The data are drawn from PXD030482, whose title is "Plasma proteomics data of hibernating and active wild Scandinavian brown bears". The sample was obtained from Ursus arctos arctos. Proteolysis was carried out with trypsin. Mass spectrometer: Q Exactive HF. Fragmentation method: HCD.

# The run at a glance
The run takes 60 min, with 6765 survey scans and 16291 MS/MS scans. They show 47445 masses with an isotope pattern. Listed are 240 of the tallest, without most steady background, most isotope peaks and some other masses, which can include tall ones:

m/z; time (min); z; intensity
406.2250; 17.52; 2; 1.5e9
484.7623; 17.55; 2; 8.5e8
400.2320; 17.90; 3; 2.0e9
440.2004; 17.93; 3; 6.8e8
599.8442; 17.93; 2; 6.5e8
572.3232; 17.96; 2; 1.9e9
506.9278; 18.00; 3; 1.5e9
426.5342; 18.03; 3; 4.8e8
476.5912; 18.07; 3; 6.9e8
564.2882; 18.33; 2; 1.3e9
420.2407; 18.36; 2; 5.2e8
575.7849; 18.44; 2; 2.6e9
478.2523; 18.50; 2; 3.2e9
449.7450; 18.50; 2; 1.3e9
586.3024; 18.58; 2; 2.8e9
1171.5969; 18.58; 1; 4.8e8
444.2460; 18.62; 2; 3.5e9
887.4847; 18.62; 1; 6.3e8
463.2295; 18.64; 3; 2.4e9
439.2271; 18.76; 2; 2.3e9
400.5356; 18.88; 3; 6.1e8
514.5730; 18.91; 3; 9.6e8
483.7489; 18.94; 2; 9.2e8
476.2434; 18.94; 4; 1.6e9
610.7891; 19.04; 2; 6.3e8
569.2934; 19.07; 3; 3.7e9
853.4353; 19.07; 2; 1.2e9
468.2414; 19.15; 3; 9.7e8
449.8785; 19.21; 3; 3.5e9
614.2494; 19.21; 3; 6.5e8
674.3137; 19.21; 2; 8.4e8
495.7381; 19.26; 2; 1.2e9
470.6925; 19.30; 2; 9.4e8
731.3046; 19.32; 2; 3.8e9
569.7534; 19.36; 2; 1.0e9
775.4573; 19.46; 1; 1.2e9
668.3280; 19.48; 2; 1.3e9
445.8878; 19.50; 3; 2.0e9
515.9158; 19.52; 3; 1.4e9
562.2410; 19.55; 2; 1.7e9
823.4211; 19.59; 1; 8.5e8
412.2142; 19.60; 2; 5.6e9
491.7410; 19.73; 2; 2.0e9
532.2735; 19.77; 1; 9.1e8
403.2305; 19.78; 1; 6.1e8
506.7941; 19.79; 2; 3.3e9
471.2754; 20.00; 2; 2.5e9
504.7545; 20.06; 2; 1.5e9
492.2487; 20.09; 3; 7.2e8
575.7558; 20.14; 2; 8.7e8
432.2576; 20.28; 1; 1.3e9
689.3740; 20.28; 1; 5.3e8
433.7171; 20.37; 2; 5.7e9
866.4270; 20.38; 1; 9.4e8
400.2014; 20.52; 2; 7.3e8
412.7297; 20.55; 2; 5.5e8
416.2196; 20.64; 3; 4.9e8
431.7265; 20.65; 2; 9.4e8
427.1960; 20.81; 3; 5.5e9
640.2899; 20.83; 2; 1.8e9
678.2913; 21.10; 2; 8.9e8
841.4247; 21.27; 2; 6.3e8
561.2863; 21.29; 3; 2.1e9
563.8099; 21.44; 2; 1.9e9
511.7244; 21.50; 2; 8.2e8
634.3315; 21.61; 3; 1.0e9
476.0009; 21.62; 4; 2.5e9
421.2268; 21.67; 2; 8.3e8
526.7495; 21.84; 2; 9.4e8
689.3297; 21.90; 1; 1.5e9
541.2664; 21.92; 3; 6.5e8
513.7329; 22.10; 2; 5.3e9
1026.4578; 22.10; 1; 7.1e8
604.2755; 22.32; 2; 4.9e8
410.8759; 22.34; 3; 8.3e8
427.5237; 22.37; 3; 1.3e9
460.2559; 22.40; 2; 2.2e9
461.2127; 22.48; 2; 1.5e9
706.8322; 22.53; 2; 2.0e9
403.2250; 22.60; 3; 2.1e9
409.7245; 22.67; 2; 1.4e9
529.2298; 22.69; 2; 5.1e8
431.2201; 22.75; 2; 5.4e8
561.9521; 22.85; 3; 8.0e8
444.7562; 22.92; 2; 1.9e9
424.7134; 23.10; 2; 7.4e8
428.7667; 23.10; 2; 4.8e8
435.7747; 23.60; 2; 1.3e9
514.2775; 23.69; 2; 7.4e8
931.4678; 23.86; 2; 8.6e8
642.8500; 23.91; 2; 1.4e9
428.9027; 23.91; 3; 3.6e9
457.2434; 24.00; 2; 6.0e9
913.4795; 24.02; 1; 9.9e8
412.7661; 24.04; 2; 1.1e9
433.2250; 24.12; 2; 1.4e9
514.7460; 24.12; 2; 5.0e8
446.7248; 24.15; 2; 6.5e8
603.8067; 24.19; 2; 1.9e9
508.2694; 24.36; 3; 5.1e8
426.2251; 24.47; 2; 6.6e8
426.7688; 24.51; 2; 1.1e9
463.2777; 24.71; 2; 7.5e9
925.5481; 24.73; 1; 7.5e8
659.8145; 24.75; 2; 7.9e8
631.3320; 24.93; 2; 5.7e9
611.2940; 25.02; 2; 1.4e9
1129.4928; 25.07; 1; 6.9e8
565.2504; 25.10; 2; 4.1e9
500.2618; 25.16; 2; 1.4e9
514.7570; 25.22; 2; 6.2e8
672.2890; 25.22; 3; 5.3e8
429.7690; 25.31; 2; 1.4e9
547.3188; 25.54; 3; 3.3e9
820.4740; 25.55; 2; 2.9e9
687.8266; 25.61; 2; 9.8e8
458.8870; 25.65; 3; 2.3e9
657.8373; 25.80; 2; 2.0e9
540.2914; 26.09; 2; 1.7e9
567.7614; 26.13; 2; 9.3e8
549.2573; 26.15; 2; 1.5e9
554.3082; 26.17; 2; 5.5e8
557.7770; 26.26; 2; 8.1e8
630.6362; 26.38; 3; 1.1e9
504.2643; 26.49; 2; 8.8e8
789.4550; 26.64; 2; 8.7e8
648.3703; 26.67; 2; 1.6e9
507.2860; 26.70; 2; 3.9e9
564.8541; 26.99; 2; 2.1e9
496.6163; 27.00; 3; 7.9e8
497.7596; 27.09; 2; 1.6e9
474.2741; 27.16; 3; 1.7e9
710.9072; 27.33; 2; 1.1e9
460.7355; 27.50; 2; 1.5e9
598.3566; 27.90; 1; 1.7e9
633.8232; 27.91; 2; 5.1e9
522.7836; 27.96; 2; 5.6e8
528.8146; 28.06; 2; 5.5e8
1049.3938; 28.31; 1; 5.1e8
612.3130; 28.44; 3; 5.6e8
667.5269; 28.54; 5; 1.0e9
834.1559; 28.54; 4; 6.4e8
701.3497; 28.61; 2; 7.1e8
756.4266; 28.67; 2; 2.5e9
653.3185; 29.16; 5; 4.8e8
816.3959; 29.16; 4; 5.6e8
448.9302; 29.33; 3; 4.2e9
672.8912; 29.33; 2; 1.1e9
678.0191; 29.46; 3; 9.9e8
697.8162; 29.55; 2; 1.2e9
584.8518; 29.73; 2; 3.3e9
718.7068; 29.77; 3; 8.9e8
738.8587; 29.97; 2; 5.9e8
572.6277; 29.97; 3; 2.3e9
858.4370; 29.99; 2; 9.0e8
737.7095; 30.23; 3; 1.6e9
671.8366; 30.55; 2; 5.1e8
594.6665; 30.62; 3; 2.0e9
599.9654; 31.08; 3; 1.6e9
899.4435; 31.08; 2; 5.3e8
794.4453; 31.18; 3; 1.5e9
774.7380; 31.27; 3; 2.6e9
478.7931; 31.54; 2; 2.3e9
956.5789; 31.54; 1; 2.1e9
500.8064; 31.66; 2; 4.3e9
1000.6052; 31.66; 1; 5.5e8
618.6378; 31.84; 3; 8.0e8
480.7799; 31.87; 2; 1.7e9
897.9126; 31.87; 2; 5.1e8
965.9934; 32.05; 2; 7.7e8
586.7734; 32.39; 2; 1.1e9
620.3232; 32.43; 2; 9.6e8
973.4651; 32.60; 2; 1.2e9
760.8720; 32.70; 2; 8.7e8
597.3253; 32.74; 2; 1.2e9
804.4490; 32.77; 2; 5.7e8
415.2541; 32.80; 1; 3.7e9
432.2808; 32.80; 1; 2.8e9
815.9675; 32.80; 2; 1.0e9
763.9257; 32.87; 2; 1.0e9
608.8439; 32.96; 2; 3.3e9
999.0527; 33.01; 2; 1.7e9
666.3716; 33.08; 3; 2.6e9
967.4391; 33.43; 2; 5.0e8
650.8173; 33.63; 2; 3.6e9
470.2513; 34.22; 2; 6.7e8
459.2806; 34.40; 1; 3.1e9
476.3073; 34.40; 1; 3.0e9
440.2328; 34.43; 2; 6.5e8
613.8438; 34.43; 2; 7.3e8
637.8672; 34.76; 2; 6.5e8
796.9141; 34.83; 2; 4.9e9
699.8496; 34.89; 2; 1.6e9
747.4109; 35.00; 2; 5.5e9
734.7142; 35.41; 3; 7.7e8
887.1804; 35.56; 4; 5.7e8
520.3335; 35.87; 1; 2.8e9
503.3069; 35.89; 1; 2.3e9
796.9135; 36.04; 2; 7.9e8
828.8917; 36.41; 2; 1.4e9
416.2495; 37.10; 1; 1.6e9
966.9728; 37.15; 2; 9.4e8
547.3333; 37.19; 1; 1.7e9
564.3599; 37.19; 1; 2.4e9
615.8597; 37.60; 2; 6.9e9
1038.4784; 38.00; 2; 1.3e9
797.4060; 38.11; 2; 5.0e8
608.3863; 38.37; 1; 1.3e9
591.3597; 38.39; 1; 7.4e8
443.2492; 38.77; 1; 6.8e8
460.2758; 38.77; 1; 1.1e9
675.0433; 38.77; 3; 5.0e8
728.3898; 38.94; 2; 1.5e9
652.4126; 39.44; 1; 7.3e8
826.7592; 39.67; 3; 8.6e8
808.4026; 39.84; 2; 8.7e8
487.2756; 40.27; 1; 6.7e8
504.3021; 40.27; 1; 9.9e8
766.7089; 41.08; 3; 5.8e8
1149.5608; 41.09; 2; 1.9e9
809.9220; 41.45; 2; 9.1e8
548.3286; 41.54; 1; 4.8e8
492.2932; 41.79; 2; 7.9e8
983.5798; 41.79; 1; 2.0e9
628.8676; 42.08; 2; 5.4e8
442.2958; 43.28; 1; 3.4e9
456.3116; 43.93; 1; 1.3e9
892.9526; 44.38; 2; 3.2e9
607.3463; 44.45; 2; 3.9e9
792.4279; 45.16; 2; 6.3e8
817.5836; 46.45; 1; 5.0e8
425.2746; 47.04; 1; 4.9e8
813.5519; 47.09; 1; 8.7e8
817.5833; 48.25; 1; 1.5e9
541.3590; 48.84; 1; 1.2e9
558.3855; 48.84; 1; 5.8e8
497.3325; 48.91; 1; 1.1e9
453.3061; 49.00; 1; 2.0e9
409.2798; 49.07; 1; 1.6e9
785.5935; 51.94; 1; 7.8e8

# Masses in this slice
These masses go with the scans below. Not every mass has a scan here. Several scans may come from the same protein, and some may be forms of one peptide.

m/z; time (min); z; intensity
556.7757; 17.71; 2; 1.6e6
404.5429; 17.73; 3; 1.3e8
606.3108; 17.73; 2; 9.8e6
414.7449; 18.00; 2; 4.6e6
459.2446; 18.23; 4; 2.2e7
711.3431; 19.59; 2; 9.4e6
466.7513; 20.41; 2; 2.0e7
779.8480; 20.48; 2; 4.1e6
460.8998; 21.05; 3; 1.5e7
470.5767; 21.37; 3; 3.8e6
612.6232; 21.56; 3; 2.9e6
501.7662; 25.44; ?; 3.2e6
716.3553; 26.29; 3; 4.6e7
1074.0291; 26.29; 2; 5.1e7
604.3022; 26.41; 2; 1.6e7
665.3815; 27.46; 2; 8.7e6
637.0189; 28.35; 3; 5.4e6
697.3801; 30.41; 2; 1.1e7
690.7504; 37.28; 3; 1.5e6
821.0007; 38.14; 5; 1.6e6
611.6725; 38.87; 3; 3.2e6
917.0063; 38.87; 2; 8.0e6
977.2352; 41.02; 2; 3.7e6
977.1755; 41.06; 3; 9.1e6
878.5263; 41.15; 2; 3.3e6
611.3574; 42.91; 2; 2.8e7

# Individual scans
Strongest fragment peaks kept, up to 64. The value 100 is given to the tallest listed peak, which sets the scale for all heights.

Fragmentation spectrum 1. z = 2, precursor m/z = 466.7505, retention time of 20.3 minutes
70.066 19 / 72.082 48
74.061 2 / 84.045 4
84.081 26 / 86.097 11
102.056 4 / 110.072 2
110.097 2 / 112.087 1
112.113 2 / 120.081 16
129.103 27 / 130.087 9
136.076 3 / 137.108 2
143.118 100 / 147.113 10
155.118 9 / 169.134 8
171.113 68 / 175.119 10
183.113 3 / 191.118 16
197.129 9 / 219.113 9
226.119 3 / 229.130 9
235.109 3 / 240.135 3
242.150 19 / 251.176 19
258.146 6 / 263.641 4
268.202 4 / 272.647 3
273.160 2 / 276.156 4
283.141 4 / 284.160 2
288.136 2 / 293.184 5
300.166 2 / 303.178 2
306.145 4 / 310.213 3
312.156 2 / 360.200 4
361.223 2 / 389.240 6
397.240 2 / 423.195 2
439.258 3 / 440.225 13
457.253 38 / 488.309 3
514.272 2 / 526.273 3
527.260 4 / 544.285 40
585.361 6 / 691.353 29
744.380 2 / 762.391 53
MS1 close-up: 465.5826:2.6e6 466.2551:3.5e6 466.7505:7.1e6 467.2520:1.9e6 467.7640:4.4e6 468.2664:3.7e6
Match: AVAFSPGQR
Certainty: very strong
Runners-up: none close
Protein: Complement C5 (C5, A0A452QL31, Ursus americanus)
Peak assignments:
143.118  a2
171.113  b2
762.391  y7
72.082  V immonium
544.285  y5
457.253  y4
691.353  y6
70.066  P immonium
242.150  b3
191.118  internal-AF-CO
120.081  F immonium
440.225  y4-NH3
175.119  y1
219.113  internal-AF
229.130  y4^2+
360.200  y3
306.145  internal-AFS
263.641  y5-H2O^2+
283.141  internal-PGQ
527.260  y5-NH3
84.045  Q-NH3 immonium
235.109  internal-FS
526.273  y5-H2O
272.647  y5^2+
288.136  internal-AFS-H2O
303.178  y2
744.380  y7-H2O
112.087  R-NH3 immonium

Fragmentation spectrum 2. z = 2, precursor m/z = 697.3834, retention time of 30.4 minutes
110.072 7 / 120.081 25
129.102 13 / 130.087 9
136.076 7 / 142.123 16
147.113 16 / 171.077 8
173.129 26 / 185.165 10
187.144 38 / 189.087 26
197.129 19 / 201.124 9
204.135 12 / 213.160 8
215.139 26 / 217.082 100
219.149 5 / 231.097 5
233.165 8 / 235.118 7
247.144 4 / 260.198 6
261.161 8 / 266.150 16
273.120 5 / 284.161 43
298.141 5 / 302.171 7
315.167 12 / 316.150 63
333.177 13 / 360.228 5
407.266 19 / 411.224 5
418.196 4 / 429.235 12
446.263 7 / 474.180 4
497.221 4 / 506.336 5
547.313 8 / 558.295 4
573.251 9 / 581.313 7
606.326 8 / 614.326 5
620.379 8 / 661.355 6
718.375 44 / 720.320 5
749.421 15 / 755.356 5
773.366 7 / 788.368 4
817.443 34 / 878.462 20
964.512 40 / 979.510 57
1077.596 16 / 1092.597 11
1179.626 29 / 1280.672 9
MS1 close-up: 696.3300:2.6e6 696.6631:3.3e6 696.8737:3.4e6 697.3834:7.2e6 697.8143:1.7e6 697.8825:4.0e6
Match: ITSITEENVFIK
Certainty: very strong
Runners-up: none close
Protein: Complement C5 (C5, A0A452QL31, Ursus americanus)
Peak assignments:
979.510  y8
284.161  b3-H2O
187.144  a2
1179.626  y10
215.139  b2
120.081  F immonium
878.462  y7
197.129  b2-H2O
407.266  y3
147.113  y1
749.421  y6
129.102  y1-H2O
1092.597  y9
130.087  y1-NH3
1280.672  y11
620.379  y5
581.313  y10-H2O^2+
302.171  b3
260.198  y2
506.336  y4
360.228  internal-VFI
474.180  internal-TEEN

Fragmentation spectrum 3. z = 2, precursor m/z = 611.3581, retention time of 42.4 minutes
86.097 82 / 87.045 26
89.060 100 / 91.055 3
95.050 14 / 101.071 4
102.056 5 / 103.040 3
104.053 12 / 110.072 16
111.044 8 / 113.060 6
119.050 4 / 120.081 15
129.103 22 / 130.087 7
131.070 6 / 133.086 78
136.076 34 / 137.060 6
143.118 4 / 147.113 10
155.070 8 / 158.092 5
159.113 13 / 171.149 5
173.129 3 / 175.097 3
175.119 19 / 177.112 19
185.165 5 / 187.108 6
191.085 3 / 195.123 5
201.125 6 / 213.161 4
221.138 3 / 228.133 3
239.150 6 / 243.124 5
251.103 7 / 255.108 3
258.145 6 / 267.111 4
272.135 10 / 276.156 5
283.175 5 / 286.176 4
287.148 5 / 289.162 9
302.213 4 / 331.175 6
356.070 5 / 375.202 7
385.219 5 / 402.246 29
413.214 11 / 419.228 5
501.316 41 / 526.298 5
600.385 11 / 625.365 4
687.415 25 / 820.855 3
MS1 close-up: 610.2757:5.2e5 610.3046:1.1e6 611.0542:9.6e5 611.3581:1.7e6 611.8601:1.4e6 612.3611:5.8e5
Match: none found

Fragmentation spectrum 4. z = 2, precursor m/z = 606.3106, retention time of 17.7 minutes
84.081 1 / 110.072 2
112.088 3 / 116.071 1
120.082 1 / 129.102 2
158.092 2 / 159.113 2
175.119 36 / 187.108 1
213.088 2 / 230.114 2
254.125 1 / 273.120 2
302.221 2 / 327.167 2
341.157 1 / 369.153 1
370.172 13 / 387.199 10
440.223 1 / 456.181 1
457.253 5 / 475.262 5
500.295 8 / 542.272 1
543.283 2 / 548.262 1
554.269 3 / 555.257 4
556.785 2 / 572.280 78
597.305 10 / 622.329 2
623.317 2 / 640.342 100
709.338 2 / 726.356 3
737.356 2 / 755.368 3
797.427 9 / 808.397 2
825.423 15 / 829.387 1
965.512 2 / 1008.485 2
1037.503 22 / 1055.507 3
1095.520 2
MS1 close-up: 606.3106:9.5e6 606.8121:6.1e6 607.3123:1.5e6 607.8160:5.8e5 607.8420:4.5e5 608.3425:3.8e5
Match: VSNRDPGVPDR
Certainty: very strong
Runners-up: none close
Protein: Ig-like domain-containing protein (A0A452TS12, Ursus maritimus)
Peak assignments:
640.342  y6
572.280  b5
175.119  y1
1037.503  b10
825.423  b8
370.172  y3-NH3
597.305  precursor-H2O^2+
387.199  y3
797.427  a8
457.253  b4
555.257  b5-NH3
726.356  b7
755.368  y7
112.088  R-NH3 immonium
554.269  b5-H2O
159.113  a2
1095.520  y10-NH3
623.317  y6-NH3
622.329  y6-H2O
213.088  internal-DP
1008.485  y9-NH3
273.120  y2-NH3
158.092  y1-NH3
808.397  b8-NH3
737.356  y7-H2O
187.108  b2
440.223  b4-NH3
548.262  y10-NH3^2+

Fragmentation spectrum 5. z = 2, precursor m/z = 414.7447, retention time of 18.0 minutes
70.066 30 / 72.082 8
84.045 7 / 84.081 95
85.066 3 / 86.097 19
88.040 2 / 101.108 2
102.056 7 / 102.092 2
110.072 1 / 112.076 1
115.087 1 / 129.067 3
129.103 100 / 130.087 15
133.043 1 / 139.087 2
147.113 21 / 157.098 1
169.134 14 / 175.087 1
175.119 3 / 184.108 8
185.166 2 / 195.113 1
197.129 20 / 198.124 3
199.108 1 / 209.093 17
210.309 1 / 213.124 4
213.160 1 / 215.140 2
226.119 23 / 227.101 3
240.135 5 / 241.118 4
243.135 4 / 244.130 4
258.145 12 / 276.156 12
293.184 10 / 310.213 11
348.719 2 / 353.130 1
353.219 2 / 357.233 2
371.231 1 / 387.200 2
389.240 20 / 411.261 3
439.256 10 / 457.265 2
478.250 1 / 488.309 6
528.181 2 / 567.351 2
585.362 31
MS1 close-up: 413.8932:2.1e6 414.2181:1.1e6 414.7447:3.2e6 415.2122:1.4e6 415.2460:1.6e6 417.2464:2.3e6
Match: KDPVLEK
Certainty: very strong
Runners-up: none close
Protein: Envoplakin (EVPL, A0A452QIJ9, Ursus americanus)
Peak assignments:
129.103  y1-H2O
84.081  K-NH3 immonium
585.362  y5
70.066  P immonium
226.119  b2-H2O
147.113  y1
389.240  y3
86.097  L/I immonium
130.087  y1-NH3
258.145  y2-H2O
276.156  y2
310.213  internal-PVL
439.256  internal-PVLE
293.184  y5^2+
72.082  V immonium
102.056  E immonium
84.045  E-H2O immonium
488.309  y4
244.130  b2
227.101  b2-NH3
88.040  D immonium
101.108  a1
567.351  y5-H2O
371.231  y3-H2O

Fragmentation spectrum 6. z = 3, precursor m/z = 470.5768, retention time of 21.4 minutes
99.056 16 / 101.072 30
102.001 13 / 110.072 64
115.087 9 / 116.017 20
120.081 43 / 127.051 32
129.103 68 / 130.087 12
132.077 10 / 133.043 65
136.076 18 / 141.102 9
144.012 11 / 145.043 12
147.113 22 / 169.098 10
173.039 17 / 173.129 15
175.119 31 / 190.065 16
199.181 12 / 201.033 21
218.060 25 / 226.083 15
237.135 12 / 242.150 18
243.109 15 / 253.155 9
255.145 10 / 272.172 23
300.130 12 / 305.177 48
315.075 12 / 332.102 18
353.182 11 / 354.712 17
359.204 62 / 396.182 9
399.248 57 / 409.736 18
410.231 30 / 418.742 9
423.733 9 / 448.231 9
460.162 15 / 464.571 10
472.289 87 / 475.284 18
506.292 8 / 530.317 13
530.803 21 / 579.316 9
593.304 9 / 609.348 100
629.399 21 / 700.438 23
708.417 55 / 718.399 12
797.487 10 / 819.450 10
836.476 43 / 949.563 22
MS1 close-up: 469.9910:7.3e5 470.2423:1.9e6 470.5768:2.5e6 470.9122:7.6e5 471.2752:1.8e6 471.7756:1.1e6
Match: C[+57.0215]GNQLQVHLSPR at M+1
Certainty: very strong
Runners-up: none close
Protein: Complement C5 (C5, A0A452QL31, Ursus americanus)
Peak assignments:
609.348  y5
472.289  y4
133.043  a1
110.072  H immonium
359.204  y3
708.417  y6
305.177  y5^2+
836.476  y7
175.119  y1
101.072  Q immonium
410.231  y7-NH3^2+
218.060  b2
272.172  y2
949.563  y8
530.803  y9-NH3^2+
409.736  y7-H2O^2+
332.102  b3
475.284  y8^2+
242.150  internal-QL
354.712  y6^2+
190.065  a2
243.109  internal-NQ
460.162  b4
315.075  b3-NH3
300.130  internal-GNQ
237.135  internal-VH
255.145  y2-NH3
464.571  precursor-NH3^3+
819.450  y7-NH3
418.742  y7^2+

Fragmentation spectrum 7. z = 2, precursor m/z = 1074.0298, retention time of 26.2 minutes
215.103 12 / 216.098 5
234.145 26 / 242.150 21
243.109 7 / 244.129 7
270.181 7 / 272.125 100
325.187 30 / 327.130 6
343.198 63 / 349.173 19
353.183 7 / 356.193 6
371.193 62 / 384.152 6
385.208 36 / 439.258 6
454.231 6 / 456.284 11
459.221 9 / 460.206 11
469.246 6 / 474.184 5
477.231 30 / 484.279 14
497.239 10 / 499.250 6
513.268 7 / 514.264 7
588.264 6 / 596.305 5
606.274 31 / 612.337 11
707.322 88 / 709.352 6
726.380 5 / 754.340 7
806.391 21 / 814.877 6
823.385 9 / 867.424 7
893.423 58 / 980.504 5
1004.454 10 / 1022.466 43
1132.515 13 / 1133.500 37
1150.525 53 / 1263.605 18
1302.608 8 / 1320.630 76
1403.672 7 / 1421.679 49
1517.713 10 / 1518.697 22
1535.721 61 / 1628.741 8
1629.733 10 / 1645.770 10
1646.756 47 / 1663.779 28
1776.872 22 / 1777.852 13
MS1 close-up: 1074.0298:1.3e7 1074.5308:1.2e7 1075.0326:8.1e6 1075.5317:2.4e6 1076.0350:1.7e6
Match: VDGVIQNTGIQESVTEQDSK
Certainty: very strong
Runners-up: none close
Protein: Ig-like domain-containing protein (A0A452TS12, Ursus maritimus)
Peak assignments:
272.125  b3
707.322  y6
1320.630  y12
343.198  a4
371.193  b4
1535.721  y14
893.423  y8
1150.525  y10
1421.679  y13
1646.756  y15-NH3
1022.466  y9
1133.500  y10-NH3
385.208  internal-DGVI
606.274  y5
477.231  y4
1663.779  y15
234.145  y2
1518.697  y14-NH3
1776.872  y16
806.391  y7
242.150  internal-IQ
349.173  y3
1263.605  y11
484.279  b5
1132.515  y10-H2O
215.103  b2
460.206  y4-NH3
612.337  b6
456.284  a5
1645.770  y15-H2O
1517.713  y14-H2O
1004.454  y9-H2O
823.385  y15-H2O^2+
459.221  y4-H2O
1302.608  y12-H2O
867.424  b9-NH3
243.109  internal-QN
1403.672  y13-H2O
244.129  a3
270.181  internal-GVI
353.183  b4-H2O
588.264  y5-H2O
356.193  internal-IQN
709.352  b7-NH3
474.184  internal-TEQD
726.380  b7
980.504  b10-NH3
216.098  internal-NT

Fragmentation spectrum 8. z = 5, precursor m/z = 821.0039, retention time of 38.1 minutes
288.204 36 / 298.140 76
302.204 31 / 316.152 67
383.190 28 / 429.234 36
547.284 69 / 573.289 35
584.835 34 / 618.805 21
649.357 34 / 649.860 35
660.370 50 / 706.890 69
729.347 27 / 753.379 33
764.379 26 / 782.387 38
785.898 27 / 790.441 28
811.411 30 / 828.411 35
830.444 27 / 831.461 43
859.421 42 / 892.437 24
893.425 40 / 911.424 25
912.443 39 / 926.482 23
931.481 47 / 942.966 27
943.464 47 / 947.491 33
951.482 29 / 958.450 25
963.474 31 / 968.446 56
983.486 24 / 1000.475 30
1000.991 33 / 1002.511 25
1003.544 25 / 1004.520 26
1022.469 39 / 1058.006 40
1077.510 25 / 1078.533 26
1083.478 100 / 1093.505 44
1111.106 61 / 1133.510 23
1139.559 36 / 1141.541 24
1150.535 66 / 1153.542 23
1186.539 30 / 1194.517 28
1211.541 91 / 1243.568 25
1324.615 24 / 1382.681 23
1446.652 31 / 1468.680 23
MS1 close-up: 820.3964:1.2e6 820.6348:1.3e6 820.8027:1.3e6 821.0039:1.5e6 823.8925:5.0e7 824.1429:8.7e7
Match: NNADVFHLAGLTFLTNANADDTQENDEPC[+57.0215]KEILRPR at M+2
Certainty: moderate
Runners-up: NNADVFHLAGLTFLTN[+0.9840]ANADDTQENDEPC[+57.0215]KEILRPR at M+1 (very weak); NNADVFHLAGLTFLTNAN[+0.9840]ADDTQENDEPC[+57.0215]KEILRPR at M+1 (very weak)
The 1 Da shift has two readings: isotope or deamidation.
Protein: Complement C5 (C5, A0A452QL31, Ursus americanus)
Peak assignments, assuming the first:
1150.535  y19^2+
943.464  y15^2+ M+1
1093.505  y18^2+
1058.006  y17^2+
893.425  b8-H2O
1022.469  b10-NH3
649.860  y10^2+ M+1
828.411  y13^2+
649.357  y10^2+
584.835  y9^2+
1000.475  y16^2+
942.966  y15^2+
729.347  y18^3+
911.424  b8
892.437  y14^2+
1141.541  y19-H2O^2+
1382.681  b13-H2O
618.805  b12-NH3^2+

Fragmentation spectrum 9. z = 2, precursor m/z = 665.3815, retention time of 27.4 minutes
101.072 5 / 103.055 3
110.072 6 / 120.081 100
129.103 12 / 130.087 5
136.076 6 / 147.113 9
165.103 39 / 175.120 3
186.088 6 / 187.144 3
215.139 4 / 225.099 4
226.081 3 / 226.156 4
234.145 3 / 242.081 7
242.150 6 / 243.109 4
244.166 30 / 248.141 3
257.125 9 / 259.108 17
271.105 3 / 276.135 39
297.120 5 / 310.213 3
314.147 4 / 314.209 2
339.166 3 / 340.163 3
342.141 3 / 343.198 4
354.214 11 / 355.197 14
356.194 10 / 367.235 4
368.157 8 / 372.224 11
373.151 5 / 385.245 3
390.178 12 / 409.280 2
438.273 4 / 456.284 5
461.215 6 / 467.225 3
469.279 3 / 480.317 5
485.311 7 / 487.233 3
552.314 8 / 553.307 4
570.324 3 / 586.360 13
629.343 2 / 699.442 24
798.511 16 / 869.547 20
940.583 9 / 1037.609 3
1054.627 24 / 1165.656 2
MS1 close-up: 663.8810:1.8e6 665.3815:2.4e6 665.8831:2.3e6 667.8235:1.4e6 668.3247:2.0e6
Match: FQNAAVLTIQPK
Certainty: very strong
Runners-up: none close
Protein: Complement C5 (C5, A0A452QL31, Ursus americanus)
Peak assignments:
120.081  F immonium
276.135  b2
244.166  y2
1054.627  y10
699.442  y6
869.547  y8
259.108  b2-NH3
798.511  y7
355.197  y3-NH3
586.360  y5
390.178  b3
129.103  y1-H2O
354.214  y3-H2O
372.224  y3
356.194  internal-NAAV
940.583  y9
257.125  internal-NAA
147.113  y1
485.311  y4
186.088  internal-NA
242.150  internal-IQ
461.215  b4
101.072  Q immonium
456.284  internal-LTIQ
373.151  b3-NH3
130.087  y1-NH3
243.109  internal-QN
343.198  internal-TIQ
215.139  internal-LT
226.156  y2-H2O
314.147  internal-QNA
385.245  internal-AVLT
1037.609  y10-NH3
248.141  a2
187.144  internal-LT-CO
314.209  internal-VLT

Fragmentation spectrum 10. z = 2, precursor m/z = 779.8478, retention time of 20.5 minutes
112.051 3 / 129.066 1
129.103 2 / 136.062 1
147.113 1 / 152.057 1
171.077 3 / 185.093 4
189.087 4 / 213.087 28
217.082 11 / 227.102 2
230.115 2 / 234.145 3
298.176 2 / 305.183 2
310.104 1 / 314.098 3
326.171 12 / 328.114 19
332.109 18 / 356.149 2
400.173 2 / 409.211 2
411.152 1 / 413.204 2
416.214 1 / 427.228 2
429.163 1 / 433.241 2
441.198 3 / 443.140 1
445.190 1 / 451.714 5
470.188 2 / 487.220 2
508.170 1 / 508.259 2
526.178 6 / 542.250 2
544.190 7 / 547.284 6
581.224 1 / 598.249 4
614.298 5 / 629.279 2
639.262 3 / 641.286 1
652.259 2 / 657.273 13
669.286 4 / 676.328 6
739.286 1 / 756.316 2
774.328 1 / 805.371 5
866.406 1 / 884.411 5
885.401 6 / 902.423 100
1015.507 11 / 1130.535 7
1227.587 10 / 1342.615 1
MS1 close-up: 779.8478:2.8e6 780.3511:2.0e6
Match: TDDPDLPEENQASK
Certainty: very strong
Runners-up: none close
Protein: Complement C5 (C5, A0A452QL31, Ursus americanus)
Peak assignments:
902.423  y8
213.087  internal-DP
328.114  internal-DDP
332.109  b3
657.273  b6
326.171  internal-PDL
1015.507  y9
217.082  b2
1227.587  y11
544.190  b5
1130.535  y10
547.284  y5
676.328  y6
885.401  y8-NH3
526.178  b5-H2O
614.298  y11^2+
805.371  y7
451.714  y8^2+
884.411  y8-H2O
669.286  internal-PEENQA
598.249  internal-PEENQ
189.087  a2
185.093  internal-DP-CO
234.145  y2
639.262  b6-H2O
441.198  internal-DPDL
314.098  b3-H2O
305.183  y3
629.279  a6
356.149  internal-PEE
470.188  internal-PEEN
129.103  y1-H2O
433.241  y4
508.259  y9^2+
227.102  internal-PE
147.113  y1
1342.615  y12
416.214  y4-NH3
429.163  b4
411.152  b4-H2O
443.140  internal-DDPD

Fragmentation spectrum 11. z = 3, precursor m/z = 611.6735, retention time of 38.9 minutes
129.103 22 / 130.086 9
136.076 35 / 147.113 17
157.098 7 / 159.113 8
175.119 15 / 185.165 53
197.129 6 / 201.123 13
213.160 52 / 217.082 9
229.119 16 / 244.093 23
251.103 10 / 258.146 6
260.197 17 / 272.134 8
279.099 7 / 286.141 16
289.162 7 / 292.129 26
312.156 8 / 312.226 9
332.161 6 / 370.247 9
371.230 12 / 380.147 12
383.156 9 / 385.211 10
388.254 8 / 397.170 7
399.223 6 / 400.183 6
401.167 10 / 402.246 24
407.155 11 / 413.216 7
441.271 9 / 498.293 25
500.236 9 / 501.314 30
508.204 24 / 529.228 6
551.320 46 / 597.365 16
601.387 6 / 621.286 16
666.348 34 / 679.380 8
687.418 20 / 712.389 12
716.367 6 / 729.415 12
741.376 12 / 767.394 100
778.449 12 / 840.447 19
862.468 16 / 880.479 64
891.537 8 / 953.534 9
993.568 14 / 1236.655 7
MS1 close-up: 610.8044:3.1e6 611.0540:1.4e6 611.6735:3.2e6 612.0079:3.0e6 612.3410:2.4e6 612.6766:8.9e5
Match: VLVEGVDQLLTDYQIK
Certainty: very strong
Runners-up: none close
Protein: Complement C5 (C5, A0A452QL31, Ursus americanus)
Peak assignments:
767.394  y6
880.479  y7
185.165  a2
213.160  b2
551.320  y4
136.076  Y immonium
666.348  y5
292.129  internal-YQ
498.293  b5
508.204  internal-TDYQ
244.093  internal-DQ
129.103  y1-H2O
840.447  b8
147.113  y1
260.197  y2
286.141  internal-VEG
229.119  internal-VE
597.365  b6
862.468  y7-H2O
993.568  y8
201.123  internal-VE-CO
712.389  b7
371.230  y3-NH3
380.147  internal-TDY
407.155  internal-DYQ
401.167  internal-EGVD
385.211  internal-VEGV
251.103  internal-DY-CO
130.086  y1-NH3
312.226  b3
441.271  b4
953.534  b9
217.082  internal-TD
370.247  y3-H2O
388.254  y3
279.099  internal-DY
157.098  internal-GV
1236.655  y10
399.223  internal-LVEG
400.183  internal-GVDQ

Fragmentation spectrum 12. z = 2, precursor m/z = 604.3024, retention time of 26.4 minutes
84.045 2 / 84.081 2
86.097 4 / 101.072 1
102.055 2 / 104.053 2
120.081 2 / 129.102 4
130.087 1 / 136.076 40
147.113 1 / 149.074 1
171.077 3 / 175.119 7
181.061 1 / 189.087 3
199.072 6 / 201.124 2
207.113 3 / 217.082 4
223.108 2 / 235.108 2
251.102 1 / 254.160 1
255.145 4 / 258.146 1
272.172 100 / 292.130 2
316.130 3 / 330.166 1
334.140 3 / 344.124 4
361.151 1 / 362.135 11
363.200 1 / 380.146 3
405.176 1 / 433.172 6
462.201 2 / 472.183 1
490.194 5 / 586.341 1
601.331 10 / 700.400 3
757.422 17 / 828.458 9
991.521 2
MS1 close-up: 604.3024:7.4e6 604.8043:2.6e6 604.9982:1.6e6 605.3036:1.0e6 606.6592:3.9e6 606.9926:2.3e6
Match: ESYAGVTLDPR
Certainty: very strong
Runners-up: none close
Protein: Complement C5 (C5, A0A452QL31, Ursus americanus)
Peak assignments:
272.172  y2
136.076  Y immonium
757.422  y7
362.135  b3-H2O
601.331  y5
828.458  y8
175.119  y1
433.172  b4-H2O
199.072  b2-H2O
490.194  b5-H2O
217.082  b2
255.145  y2-NH3
86.097  L/I immonium
700.400  y6
207.113  internal-YA-CO
380.146  b3
189.087  a2
102.055  a1
235.108  internal-YA
223.108  internal-SY-CO
84.045  E-H2O immonium
292.130  internal-YAG
201.124  internal-VT
991.521  y9
251.102  internal-SY
254.160  y2-H2O
330.166  internal-TLD
258.146  internal-GVT

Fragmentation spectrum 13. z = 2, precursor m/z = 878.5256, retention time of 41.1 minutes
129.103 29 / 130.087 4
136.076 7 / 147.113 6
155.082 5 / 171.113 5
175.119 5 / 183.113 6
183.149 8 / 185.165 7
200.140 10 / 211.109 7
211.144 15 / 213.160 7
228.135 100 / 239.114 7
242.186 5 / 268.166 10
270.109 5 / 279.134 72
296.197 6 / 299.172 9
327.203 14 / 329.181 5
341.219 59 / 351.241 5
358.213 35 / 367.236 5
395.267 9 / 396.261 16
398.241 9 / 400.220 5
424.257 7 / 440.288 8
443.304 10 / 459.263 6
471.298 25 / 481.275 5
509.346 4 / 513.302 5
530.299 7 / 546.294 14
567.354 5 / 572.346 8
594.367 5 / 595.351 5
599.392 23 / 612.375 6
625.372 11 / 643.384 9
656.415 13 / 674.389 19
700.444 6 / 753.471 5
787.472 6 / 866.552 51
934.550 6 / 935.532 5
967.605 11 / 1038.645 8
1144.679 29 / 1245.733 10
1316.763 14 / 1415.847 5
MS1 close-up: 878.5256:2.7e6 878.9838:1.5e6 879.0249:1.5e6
Match: LNLVATPLFLKPGIPY
Certainty: very strong
Runners-up: none close
Protein: Complement C5 (C5, A0A452QL31, Ursus americanus)
Peak assignments:
228.135  b2
279.134  y2
341.219  b3
358.213  internal-PLF
1144.679  y10
471.298  internal-PLFL
599.392  internal-PLFLK
674.389  y6
396.261  internal-LKPG
211.144  internal-PL
546.294  y5
1316.763  y12
327.203  internal-NLV
1245.733  y11
200.140  a2
268.166  internal-PGI
398.241  internal-NLVA
183.149  internal-PL-CO
440.288  b4
213.160  internal-LV
211.109  b2-NH3
136.076  Y immonium
185.165  internal-LV-CO
459.263  y8-NH3^2+
934.550  y8
612.375  b6
787.472  y7
242.186  internal-LK
594.367  b6-H2O
171.113  internal-VA
595.351  b6-NH3
155.082  internal-PG

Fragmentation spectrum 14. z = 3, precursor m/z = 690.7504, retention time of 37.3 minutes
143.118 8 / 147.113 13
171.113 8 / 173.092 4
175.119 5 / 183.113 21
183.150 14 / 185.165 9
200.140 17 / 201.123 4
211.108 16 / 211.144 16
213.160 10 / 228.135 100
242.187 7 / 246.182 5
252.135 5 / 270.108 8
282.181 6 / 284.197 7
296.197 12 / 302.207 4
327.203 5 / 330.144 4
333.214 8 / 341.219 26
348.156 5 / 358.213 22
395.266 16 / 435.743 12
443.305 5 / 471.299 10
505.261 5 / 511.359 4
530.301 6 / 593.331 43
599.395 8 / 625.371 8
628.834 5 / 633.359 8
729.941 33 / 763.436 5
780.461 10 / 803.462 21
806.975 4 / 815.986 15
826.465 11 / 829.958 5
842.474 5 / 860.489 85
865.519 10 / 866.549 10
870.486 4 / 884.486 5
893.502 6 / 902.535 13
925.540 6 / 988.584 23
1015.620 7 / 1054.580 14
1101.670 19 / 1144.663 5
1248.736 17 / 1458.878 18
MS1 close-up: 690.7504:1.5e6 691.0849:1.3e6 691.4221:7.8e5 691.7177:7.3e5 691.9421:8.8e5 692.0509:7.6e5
Compared with scan 13, the neutral mass is about 314.19 Da heavier. Shared peaks include scan 13's b2 and b3. Shifted by that mass: that scan's y2 to 593.331 (y5 here), y5 to 860.489 (y8 here), y6 to 988.584 (y9 here), y7 to 1101.670 (y10 here), y8 to 1248.736 (y11 here).
Match: LNLVATPLFLKPGIPYSVK
Certainty: very strong
Runners-up: none close
Protein: Complement C5 (C5, A0A452QL31, Ursus americanus)
Peak assignments:
228.135  b2
860.489  y8
593.331  y5
729.941  y13^2+
341.219  b3
988.584  y9
358.213  internal-PLF
1101.670  y10
1458.878  y13
200.140  a2
1248.736  y11
211.108  b2-NH3
211.144  internal-PL
815.986  y15^2+
183.150  internal-PL-CO
147.113  y1
780.461  y14^2+
213.160  internal-LV
471.299  internal-PLFL
865.519  y16^2+
185.165  internal-LV-CO
143.118  internal-VA-CO
171.113  internal-VA
333.214  y3
599.395  internal-PLFLK
242.187  internal-LK
284.197  internal-LVA
246.182  y2
327.203  internal-NLV
763.436  y7
348.156  internal-PYS
842.474  y8-H2O
173.092  internal-AT
330.144  internal-PYS-H2O
806.975  y15-H2O^2+

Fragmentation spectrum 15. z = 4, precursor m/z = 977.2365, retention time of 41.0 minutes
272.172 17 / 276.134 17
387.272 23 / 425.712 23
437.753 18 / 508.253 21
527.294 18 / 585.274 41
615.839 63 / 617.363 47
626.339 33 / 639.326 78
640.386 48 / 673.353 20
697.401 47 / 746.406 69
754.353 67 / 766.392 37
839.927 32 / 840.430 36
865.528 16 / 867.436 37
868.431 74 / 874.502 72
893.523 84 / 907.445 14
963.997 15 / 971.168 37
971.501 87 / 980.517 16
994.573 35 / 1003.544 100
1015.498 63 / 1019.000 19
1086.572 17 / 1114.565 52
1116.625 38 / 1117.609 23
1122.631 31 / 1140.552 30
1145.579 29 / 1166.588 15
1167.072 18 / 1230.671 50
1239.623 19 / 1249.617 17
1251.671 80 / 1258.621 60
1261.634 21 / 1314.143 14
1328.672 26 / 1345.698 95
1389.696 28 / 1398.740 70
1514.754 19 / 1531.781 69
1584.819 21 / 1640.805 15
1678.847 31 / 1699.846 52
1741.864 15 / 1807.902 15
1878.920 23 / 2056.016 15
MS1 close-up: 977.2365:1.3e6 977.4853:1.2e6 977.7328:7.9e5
Match: RNDAQPSVFVFQPSPDQLHTGSASVVC[+57.0215]LLN[+0.9840]GFYPR at M+1
Certainty: strong
Runners-up: none close
Protein: Ig-like domain-containing protein (A0A452TS12, Ursus maritimus)
Peak assignments:
639.326  y5
868.431  b8
754.353  y6
1015.498  b9
1258.621  y23^2+
1114.565  b10
585.274  b5
867.436  y7
840.430  a8
1140.552  y9
1389.696  b12
1878.920  y17
425.712  b8-H2O^2+
1261.634  b11
508.253  b9^2+
1239.623  y10
272.172  y2
1086.572  a10
1249.617  y23-H2O^2+
980.517  y8
1741.864  y16
1640.805  y15
1314.143  y24-NH3^2+

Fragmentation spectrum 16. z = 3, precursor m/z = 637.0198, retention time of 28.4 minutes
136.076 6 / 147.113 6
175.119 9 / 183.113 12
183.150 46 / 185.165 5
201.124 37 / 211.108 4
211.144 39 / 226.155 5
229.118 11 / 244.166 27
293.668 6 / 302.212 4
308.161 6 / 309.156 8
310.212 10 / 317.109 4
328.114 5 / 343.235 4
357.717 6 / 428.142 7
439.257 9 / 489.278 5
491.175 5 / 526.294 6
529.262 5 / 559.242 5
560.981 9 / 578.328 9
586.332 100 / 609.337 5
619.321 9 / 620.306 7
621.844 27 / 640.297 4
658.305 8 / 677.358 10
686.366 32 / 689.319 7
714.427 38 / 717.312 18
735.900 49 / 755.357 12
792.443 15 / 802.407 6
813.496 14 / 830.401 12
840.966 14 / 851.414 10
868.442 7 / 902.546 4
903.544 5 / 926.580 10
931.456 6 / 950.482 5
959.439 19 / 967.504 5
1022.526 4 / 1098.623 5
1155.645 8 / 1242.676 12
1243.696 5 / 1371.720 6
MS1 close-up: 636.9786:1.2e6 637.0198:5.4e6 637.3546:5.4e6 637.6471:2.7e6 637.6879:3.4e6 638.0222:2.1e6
Match: EVPLVESGGDLVKPGGSLR
Certainty: moderate
Runners-up: none close
Peak assignments:
586.332  y6
735.900  y15^2+
183.150  internal-PL-CO
211.144  internal-PL
714.427  y7
201.124  a2
686.366  y14^2+
621.844  y13^2+
792.443  y16^2+
813.496  y8
840.966  y17^2+
1242.676  y13
229.118  b2
310.212  internal-VPL
926.580  y9
677.358  y14-H2O^2+
175.119  y1
560.981  y17^3+
439.257  b4
578.328  y12^2+
1155.645  y12
868.442  b9
293.668  y6^2+
1371.720  y14
357.717  y7^2+
308.161  b3-H2O
489.278  y5
1098.623  y11
226.155  internal-KP
317.109  internal-SGGD
211.108  b2-H2O

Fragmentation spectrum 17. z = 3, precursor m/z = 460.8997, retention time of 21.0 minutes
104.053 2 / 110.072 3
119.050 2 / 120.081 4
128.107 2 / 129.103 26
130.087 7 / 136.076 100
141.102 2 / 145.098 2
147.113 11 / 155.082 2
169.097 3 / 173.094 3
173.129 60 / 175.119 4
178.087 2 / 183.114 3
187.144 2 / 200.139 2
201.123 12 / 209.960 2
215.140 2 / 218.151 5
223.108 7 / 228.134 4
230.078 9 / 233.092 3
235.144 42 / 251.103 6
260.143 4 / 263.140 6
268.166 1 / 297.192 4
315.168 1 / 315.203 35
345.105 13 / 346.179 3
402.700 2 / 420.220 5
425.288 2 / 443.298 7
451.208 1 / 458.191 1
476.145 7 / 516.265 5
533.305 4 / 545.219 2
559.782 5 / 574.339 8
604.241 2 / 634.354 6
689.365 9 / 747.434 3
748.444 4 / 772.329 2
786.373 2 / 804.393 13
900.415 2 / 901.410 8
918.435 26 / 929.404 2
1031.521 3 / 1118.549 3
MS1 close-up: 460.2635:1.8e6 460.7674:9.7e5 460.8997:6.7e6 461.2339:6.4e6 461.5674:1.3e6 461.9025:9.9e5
Match: VYSLNDDMKPAK
Certainty: very strong
Runners-up: none close
Protein: Complement C5 (C5, A0A452QL31, Ursus americanus)
Peak assignments:
136.076  Y immonium
235.144  a2
315.203  y3
129.103  y1-H2O
918.435  y8
345.105  internal-NDD
804.393  y7
201.123  y2-NH3
147.113  y1
689.365  y6
230.078  internal-ND
574.339  y5
901.410  y8-NH3
223.108  internal-YS-CO
130.087  y1-NH3
443.298  y4
476.145  internal-NDDM
263.140  b2
251.103  internal-YS
559.782  y10^2+
218.151  y2
516.265  y9^2+
260.143  internal-MK
297.192  y3-H2O
228.134  internal-LN
1031.521  y9
1118.549  y10
169.097  internal-PA
233.092  internal-YS-H2O
104.053  M immonium
200.139  y2-H2O
402.700  y7^2+
425.288  y4-H2O
141.102  internal-PA-CO
458.191  internal-LNDD
451.208  y8-NH3^2+
315.168  internal-SLN

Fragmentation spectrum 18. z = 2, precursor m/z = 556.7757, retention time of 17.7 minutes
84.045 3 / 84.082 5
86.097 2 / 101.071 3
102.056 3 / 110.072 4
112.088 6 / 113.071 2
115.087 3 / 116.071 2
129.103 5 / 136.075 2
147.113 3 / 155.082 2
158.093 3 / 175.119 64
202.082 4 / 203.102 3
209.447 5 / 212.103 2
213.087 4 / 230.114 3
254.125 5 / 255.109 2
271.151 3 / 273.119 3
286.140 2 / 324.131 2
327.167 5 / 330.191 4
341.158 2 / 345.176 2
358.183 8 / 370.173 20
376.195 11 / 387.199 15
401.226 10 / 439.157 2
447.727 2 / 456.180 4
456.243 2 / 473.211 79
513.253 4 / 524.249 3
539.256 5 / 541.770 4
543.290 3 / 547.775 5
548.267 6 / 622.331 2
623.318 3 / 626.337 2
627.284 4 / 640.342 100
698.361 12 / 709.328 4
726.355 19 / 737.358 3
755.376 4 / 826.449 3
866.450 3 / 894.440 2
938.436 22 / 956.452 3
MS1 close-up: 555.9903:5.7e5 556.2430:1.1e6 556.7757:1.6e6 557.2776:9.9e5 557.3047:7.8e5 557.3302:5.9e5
Compared with scan 4, the neutral mass is about 99.07 Da lighter. Shared peaks include that scan's y1, y3, y6 and y7. Moved by the same mass: that scan's b4 to 358.183 (b3 here), b5 to 473.211 (b4 here), b7 to 627.284 (b6 here), b8 to 726.355 (b7 here), b10 to 938.436 (b9 here).
Match: SNRDPGVPDR
Certainty: very strong
Runners-up: none close
Protein: Ig-like domain-containing protein (A0A452TS12, Ursus maritimus)
Peak assignments:
640.342  y6
473.211  b4
175.119  y1
938.436  b9
370.173  y3-NH3
726.355  b7
387.199  y3
698.361  a7
358.183  b3
548.267  precursor-NH3^2+
112.088  R-NH3 immonium
547.775  precursor-H2O^2+
755.376  y7
456.180  b4-NH3
330.191  a3
202.082  b2
213.087  internal-DP
709.328  b7-NH3
627.284  b6
271.151  internal-NR
158.093  y1-NH3
543.290  y5
273.119  y2-NH3
737.358  y7-H2O
623.318  y6-NH3
155.082  internal-PG
894.440  y8-NH3
622.331  y6-H2O
447.727  y8-NH3^2+
341.158  b3-NH3
456.243  y8^2+

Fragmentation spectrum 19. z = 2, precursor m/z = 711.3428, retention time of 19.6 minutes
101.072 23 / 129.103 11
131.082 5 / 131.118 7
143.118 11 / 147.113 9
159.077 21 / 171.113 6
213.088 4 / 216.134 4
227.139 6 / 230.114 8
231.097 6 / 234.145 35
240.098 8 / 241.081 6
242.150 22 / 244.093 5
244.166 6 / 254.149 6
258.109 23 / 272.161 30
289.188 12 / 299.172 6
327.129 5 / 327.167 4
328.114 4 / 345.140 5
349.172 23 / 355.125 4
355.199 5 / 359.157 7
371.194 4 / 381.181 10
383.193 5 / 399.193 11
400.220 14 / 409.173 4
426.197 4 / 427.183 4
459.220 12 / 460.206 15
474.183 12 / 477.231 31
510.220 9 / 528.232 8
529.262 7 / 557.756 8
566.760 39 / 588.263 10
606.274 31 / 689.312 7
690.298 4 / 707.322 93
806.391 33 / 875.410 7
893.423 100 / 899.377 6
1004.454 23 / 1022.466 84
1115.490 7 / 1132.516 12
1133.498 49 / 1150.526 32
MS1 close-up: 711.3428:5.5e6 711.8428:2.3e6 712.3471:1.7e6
Against scan 7, the neutral mass is about 725.37 Da lighter. Shared peaks include that scan's y3, y4, y5, y6, y7, y8, y9 and y10.
Match: TGIQESVTEQDSK
Certainty: very strong
Runners-up: none close
Protein: Ig-like domain-containing protein (A0A452TS12, Ursus maritimus)
Peak assignments:
893.423  y8
707.322  y6
1022.466  y9
1133.498  y10-NH3
566.760  y10-H2O^2+
234.145  y2
806.391  y7
1150.526  y10
477.231  y4
606.274  y5
272.161  b3
101.072  Q immonium
349.172  y3
258.109  internal-QE
1004.454  y9-H2O
242.150  internal-IQ
159.077  b2
460.206  y4-NH3
400.220  b4
474.183  internal-TEQD
1132.516  y10-H2O
459.220  y4-H2O
143.118  internal-GI-CO
129.103  y1-H2O
588.263  y5-H2O
147.113  y1
240.098  internal-QE-H2O
230.114  internal-QE-CO
529.262  b5
689.312  y6-H2O
875.410  y8-H2O
359.157  internal-TEQ
254.149  b3-H2O
171.113  internal-GI
244.166  a3
299.172  internal-GIQ
231.097  internal-TE
244.093  internal-QD
131.082  a2
383.193  b4-NH3
345.140  internal-QES
327.129  internal-QES-H2O
213.088  internal-TE-H2O
690.298  y6-NH3
216.134  y2-H2O
371.194  internal-IQE

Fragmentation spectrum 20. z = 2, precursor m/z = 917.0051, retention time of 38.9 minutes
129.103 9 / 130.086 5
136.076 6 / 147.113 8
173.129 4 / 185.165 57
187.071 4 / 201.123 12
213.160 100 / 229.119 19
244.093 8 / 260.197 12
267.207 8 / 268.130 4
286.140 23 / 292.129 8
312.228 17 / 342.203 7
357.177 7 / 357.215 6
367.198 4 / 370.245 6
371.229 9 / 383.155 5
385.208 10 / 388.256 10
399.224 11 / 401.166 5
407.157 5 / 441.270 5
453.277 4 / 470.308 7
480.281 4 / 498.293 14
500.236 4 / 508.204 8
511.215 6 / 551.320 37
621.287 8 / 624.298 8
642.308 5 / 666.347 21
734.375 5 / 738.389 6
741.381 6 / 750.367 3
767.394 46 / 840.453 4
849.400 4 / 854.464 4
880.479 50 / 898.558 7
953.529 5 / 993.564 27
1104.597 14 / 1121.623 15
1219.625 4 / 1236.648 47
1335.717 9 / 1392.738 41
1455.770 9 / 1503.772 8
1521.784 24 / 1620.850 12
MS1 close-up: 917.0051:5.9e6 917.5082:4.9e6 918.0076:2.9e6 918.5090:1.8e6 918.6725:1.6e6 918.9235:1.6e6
Same neutral mass as scan 11, in a different charge state and at about the same time. Recurring here: scan 11's y2, y3, y4, y5, y6, y7, y8 and y10.
Match: VLVEGVDQLLTDYQIK
Certainty: very strong
Runners-up: none close
Protein: Complement C5 (C5, A0A452QL31, Ursus americanus)
Peak assignments:
213.160  b2
185.165  a2
880.479  y7
1236.648  y10
767.394  y6
1392.738  y12
551.320  y4
993.564  y8
1521.784  y13
286.140  internal-VEG
666.347  y5
229.119  internal-VE
312.228  b3
1121.623  y9
498.293  b5
1104.597  y9-NH3
201.123  internal-VE-CO
1620.850  y14
260.197  y2
399.224  internal-LVEG
385.208  internal-VEGV
388.256  y3
129.103  y1-H2O
1335.717  y11
371.229  y3-NH3
244.093  internal-DQ
147.113  y1
292.129  internal-YQ
508.204  internal-TDYQ
1503.772  y13-H2O
342.203  internal-LVE
357.177  internal-DQL
370.245  y3-H2O
136.076  Y immonium
441.270  b4
953.529  b9
401.166  internal-EGVD
130.086  y1-NH3
407.157  internal-DYQ
1219.625  y10-NH3
187.071  internal-EG
840.453  b8
480.281  b5-H2O
268.130  internal-VEG-H2O
750.367  y6-NH3

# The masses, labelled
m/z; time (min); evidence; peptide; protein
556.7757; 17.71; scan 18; SNRDPGVPDR; Ig-like domain-containing protein (A0A452TS12)
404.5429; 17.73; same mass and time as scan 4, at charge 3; VSNRDPGVPDR; Ig-like domain-containing protein (A0A452TS12)
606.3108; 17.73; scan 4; VSNRDPGVPDR; Ig-like domain-containing protein (A0A452TS12)
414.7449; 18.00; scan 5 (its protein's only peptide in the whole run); KDPVLEK; EVPL (rests on one peptide)
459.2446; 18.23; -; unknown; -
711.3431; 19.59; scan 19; TGIQESVTEQDSK; Ig-like domain-containing protein (A0A452TS12)
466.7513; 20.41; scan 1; AVAFSPGQR; Complement C5 (A0A452QL31)
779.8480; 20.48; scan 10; TDDPDLPEENQASK; Complement C5 (A0A452QL31)
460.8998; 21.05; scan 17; VYSLNDDMKPAK; Complement C5 (A0A452QL31)
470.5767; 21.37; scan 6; C[+57.0215]GNQLQVHLSPR at M+1; Complement C5 (A0A452QL31)
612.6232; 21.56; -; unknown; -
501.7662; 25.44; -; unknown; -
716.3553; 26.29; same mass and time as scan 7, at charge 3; VDGVIQNTGIQESVTEQDSK; Ig-like domain-containing protein (A0A452TS12)
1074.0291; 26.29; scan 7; VDGVIQNTGIQESVTEQDSK; Ig-like domain-containing protein (A0A452TS12)
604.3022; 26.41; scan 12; ESYAGVTLDPR; Complement C5 (A0A452QL31)
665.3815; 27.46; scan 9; FQNAAVLTIQPK; Complement C5 (A0A452QL31)
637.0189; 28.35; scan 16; EVPLVESGGDLVKPGGSLR (uncertain); -
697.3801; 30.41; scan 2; ITSITEENVFIK; Complement C5 (A0A452QL31)
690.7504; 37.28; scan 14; LNLVATPLFLKPGIPYSVK; Complement C5 (A0A452QL31)
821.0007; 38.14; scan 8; NNADVFHLAGLTFLTNANADDTQENDEPC[+57.0215]KEILRPR at M+2 (uncertain); Complement C5 (A0A452QL31)
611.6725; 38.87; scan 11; VLVEGVDQLLTDYQIK; Complement C5 (A0A452QL31)
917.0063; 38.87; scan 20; VLVEGVDQLLTDYQIK; Complement C5 (A0A452QL31)
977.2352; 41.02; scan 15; RNDAQPSVFVFQPSPDQLHTGSASVVC[+57.0215]LLN[+0.9840]GFYPR at M+1; Ig-like domain-containing protein (A0A452TS12)
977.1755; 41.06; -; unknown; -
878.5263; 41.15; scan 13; LNLVATPLFLKPGIPY; Complement C5 (A0A452QL31)
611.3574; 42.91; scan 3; unknown; -

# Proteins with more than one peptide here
- Scans 1, 2, 6, 8, 9, 10, 11, 12, 13, 14, 17 and 20: 11 peptides of Complement C5 (C5, A0A452QL31, Ursus americanus). These scans cover residues 79-90, 145-156, 354-372, 437-450, 567-587, 641-676, 937-947, 1456-1471 and 1580-1591 of its 1694 residues.
- Scans 4, 7, 15, 18 and 19: 5 peptides of Ig-like domain-containing protein (A0A452TS12, Ursus maritimus). These scans cover residues 61-71, 118-152 and 160-179 of its 228 residues.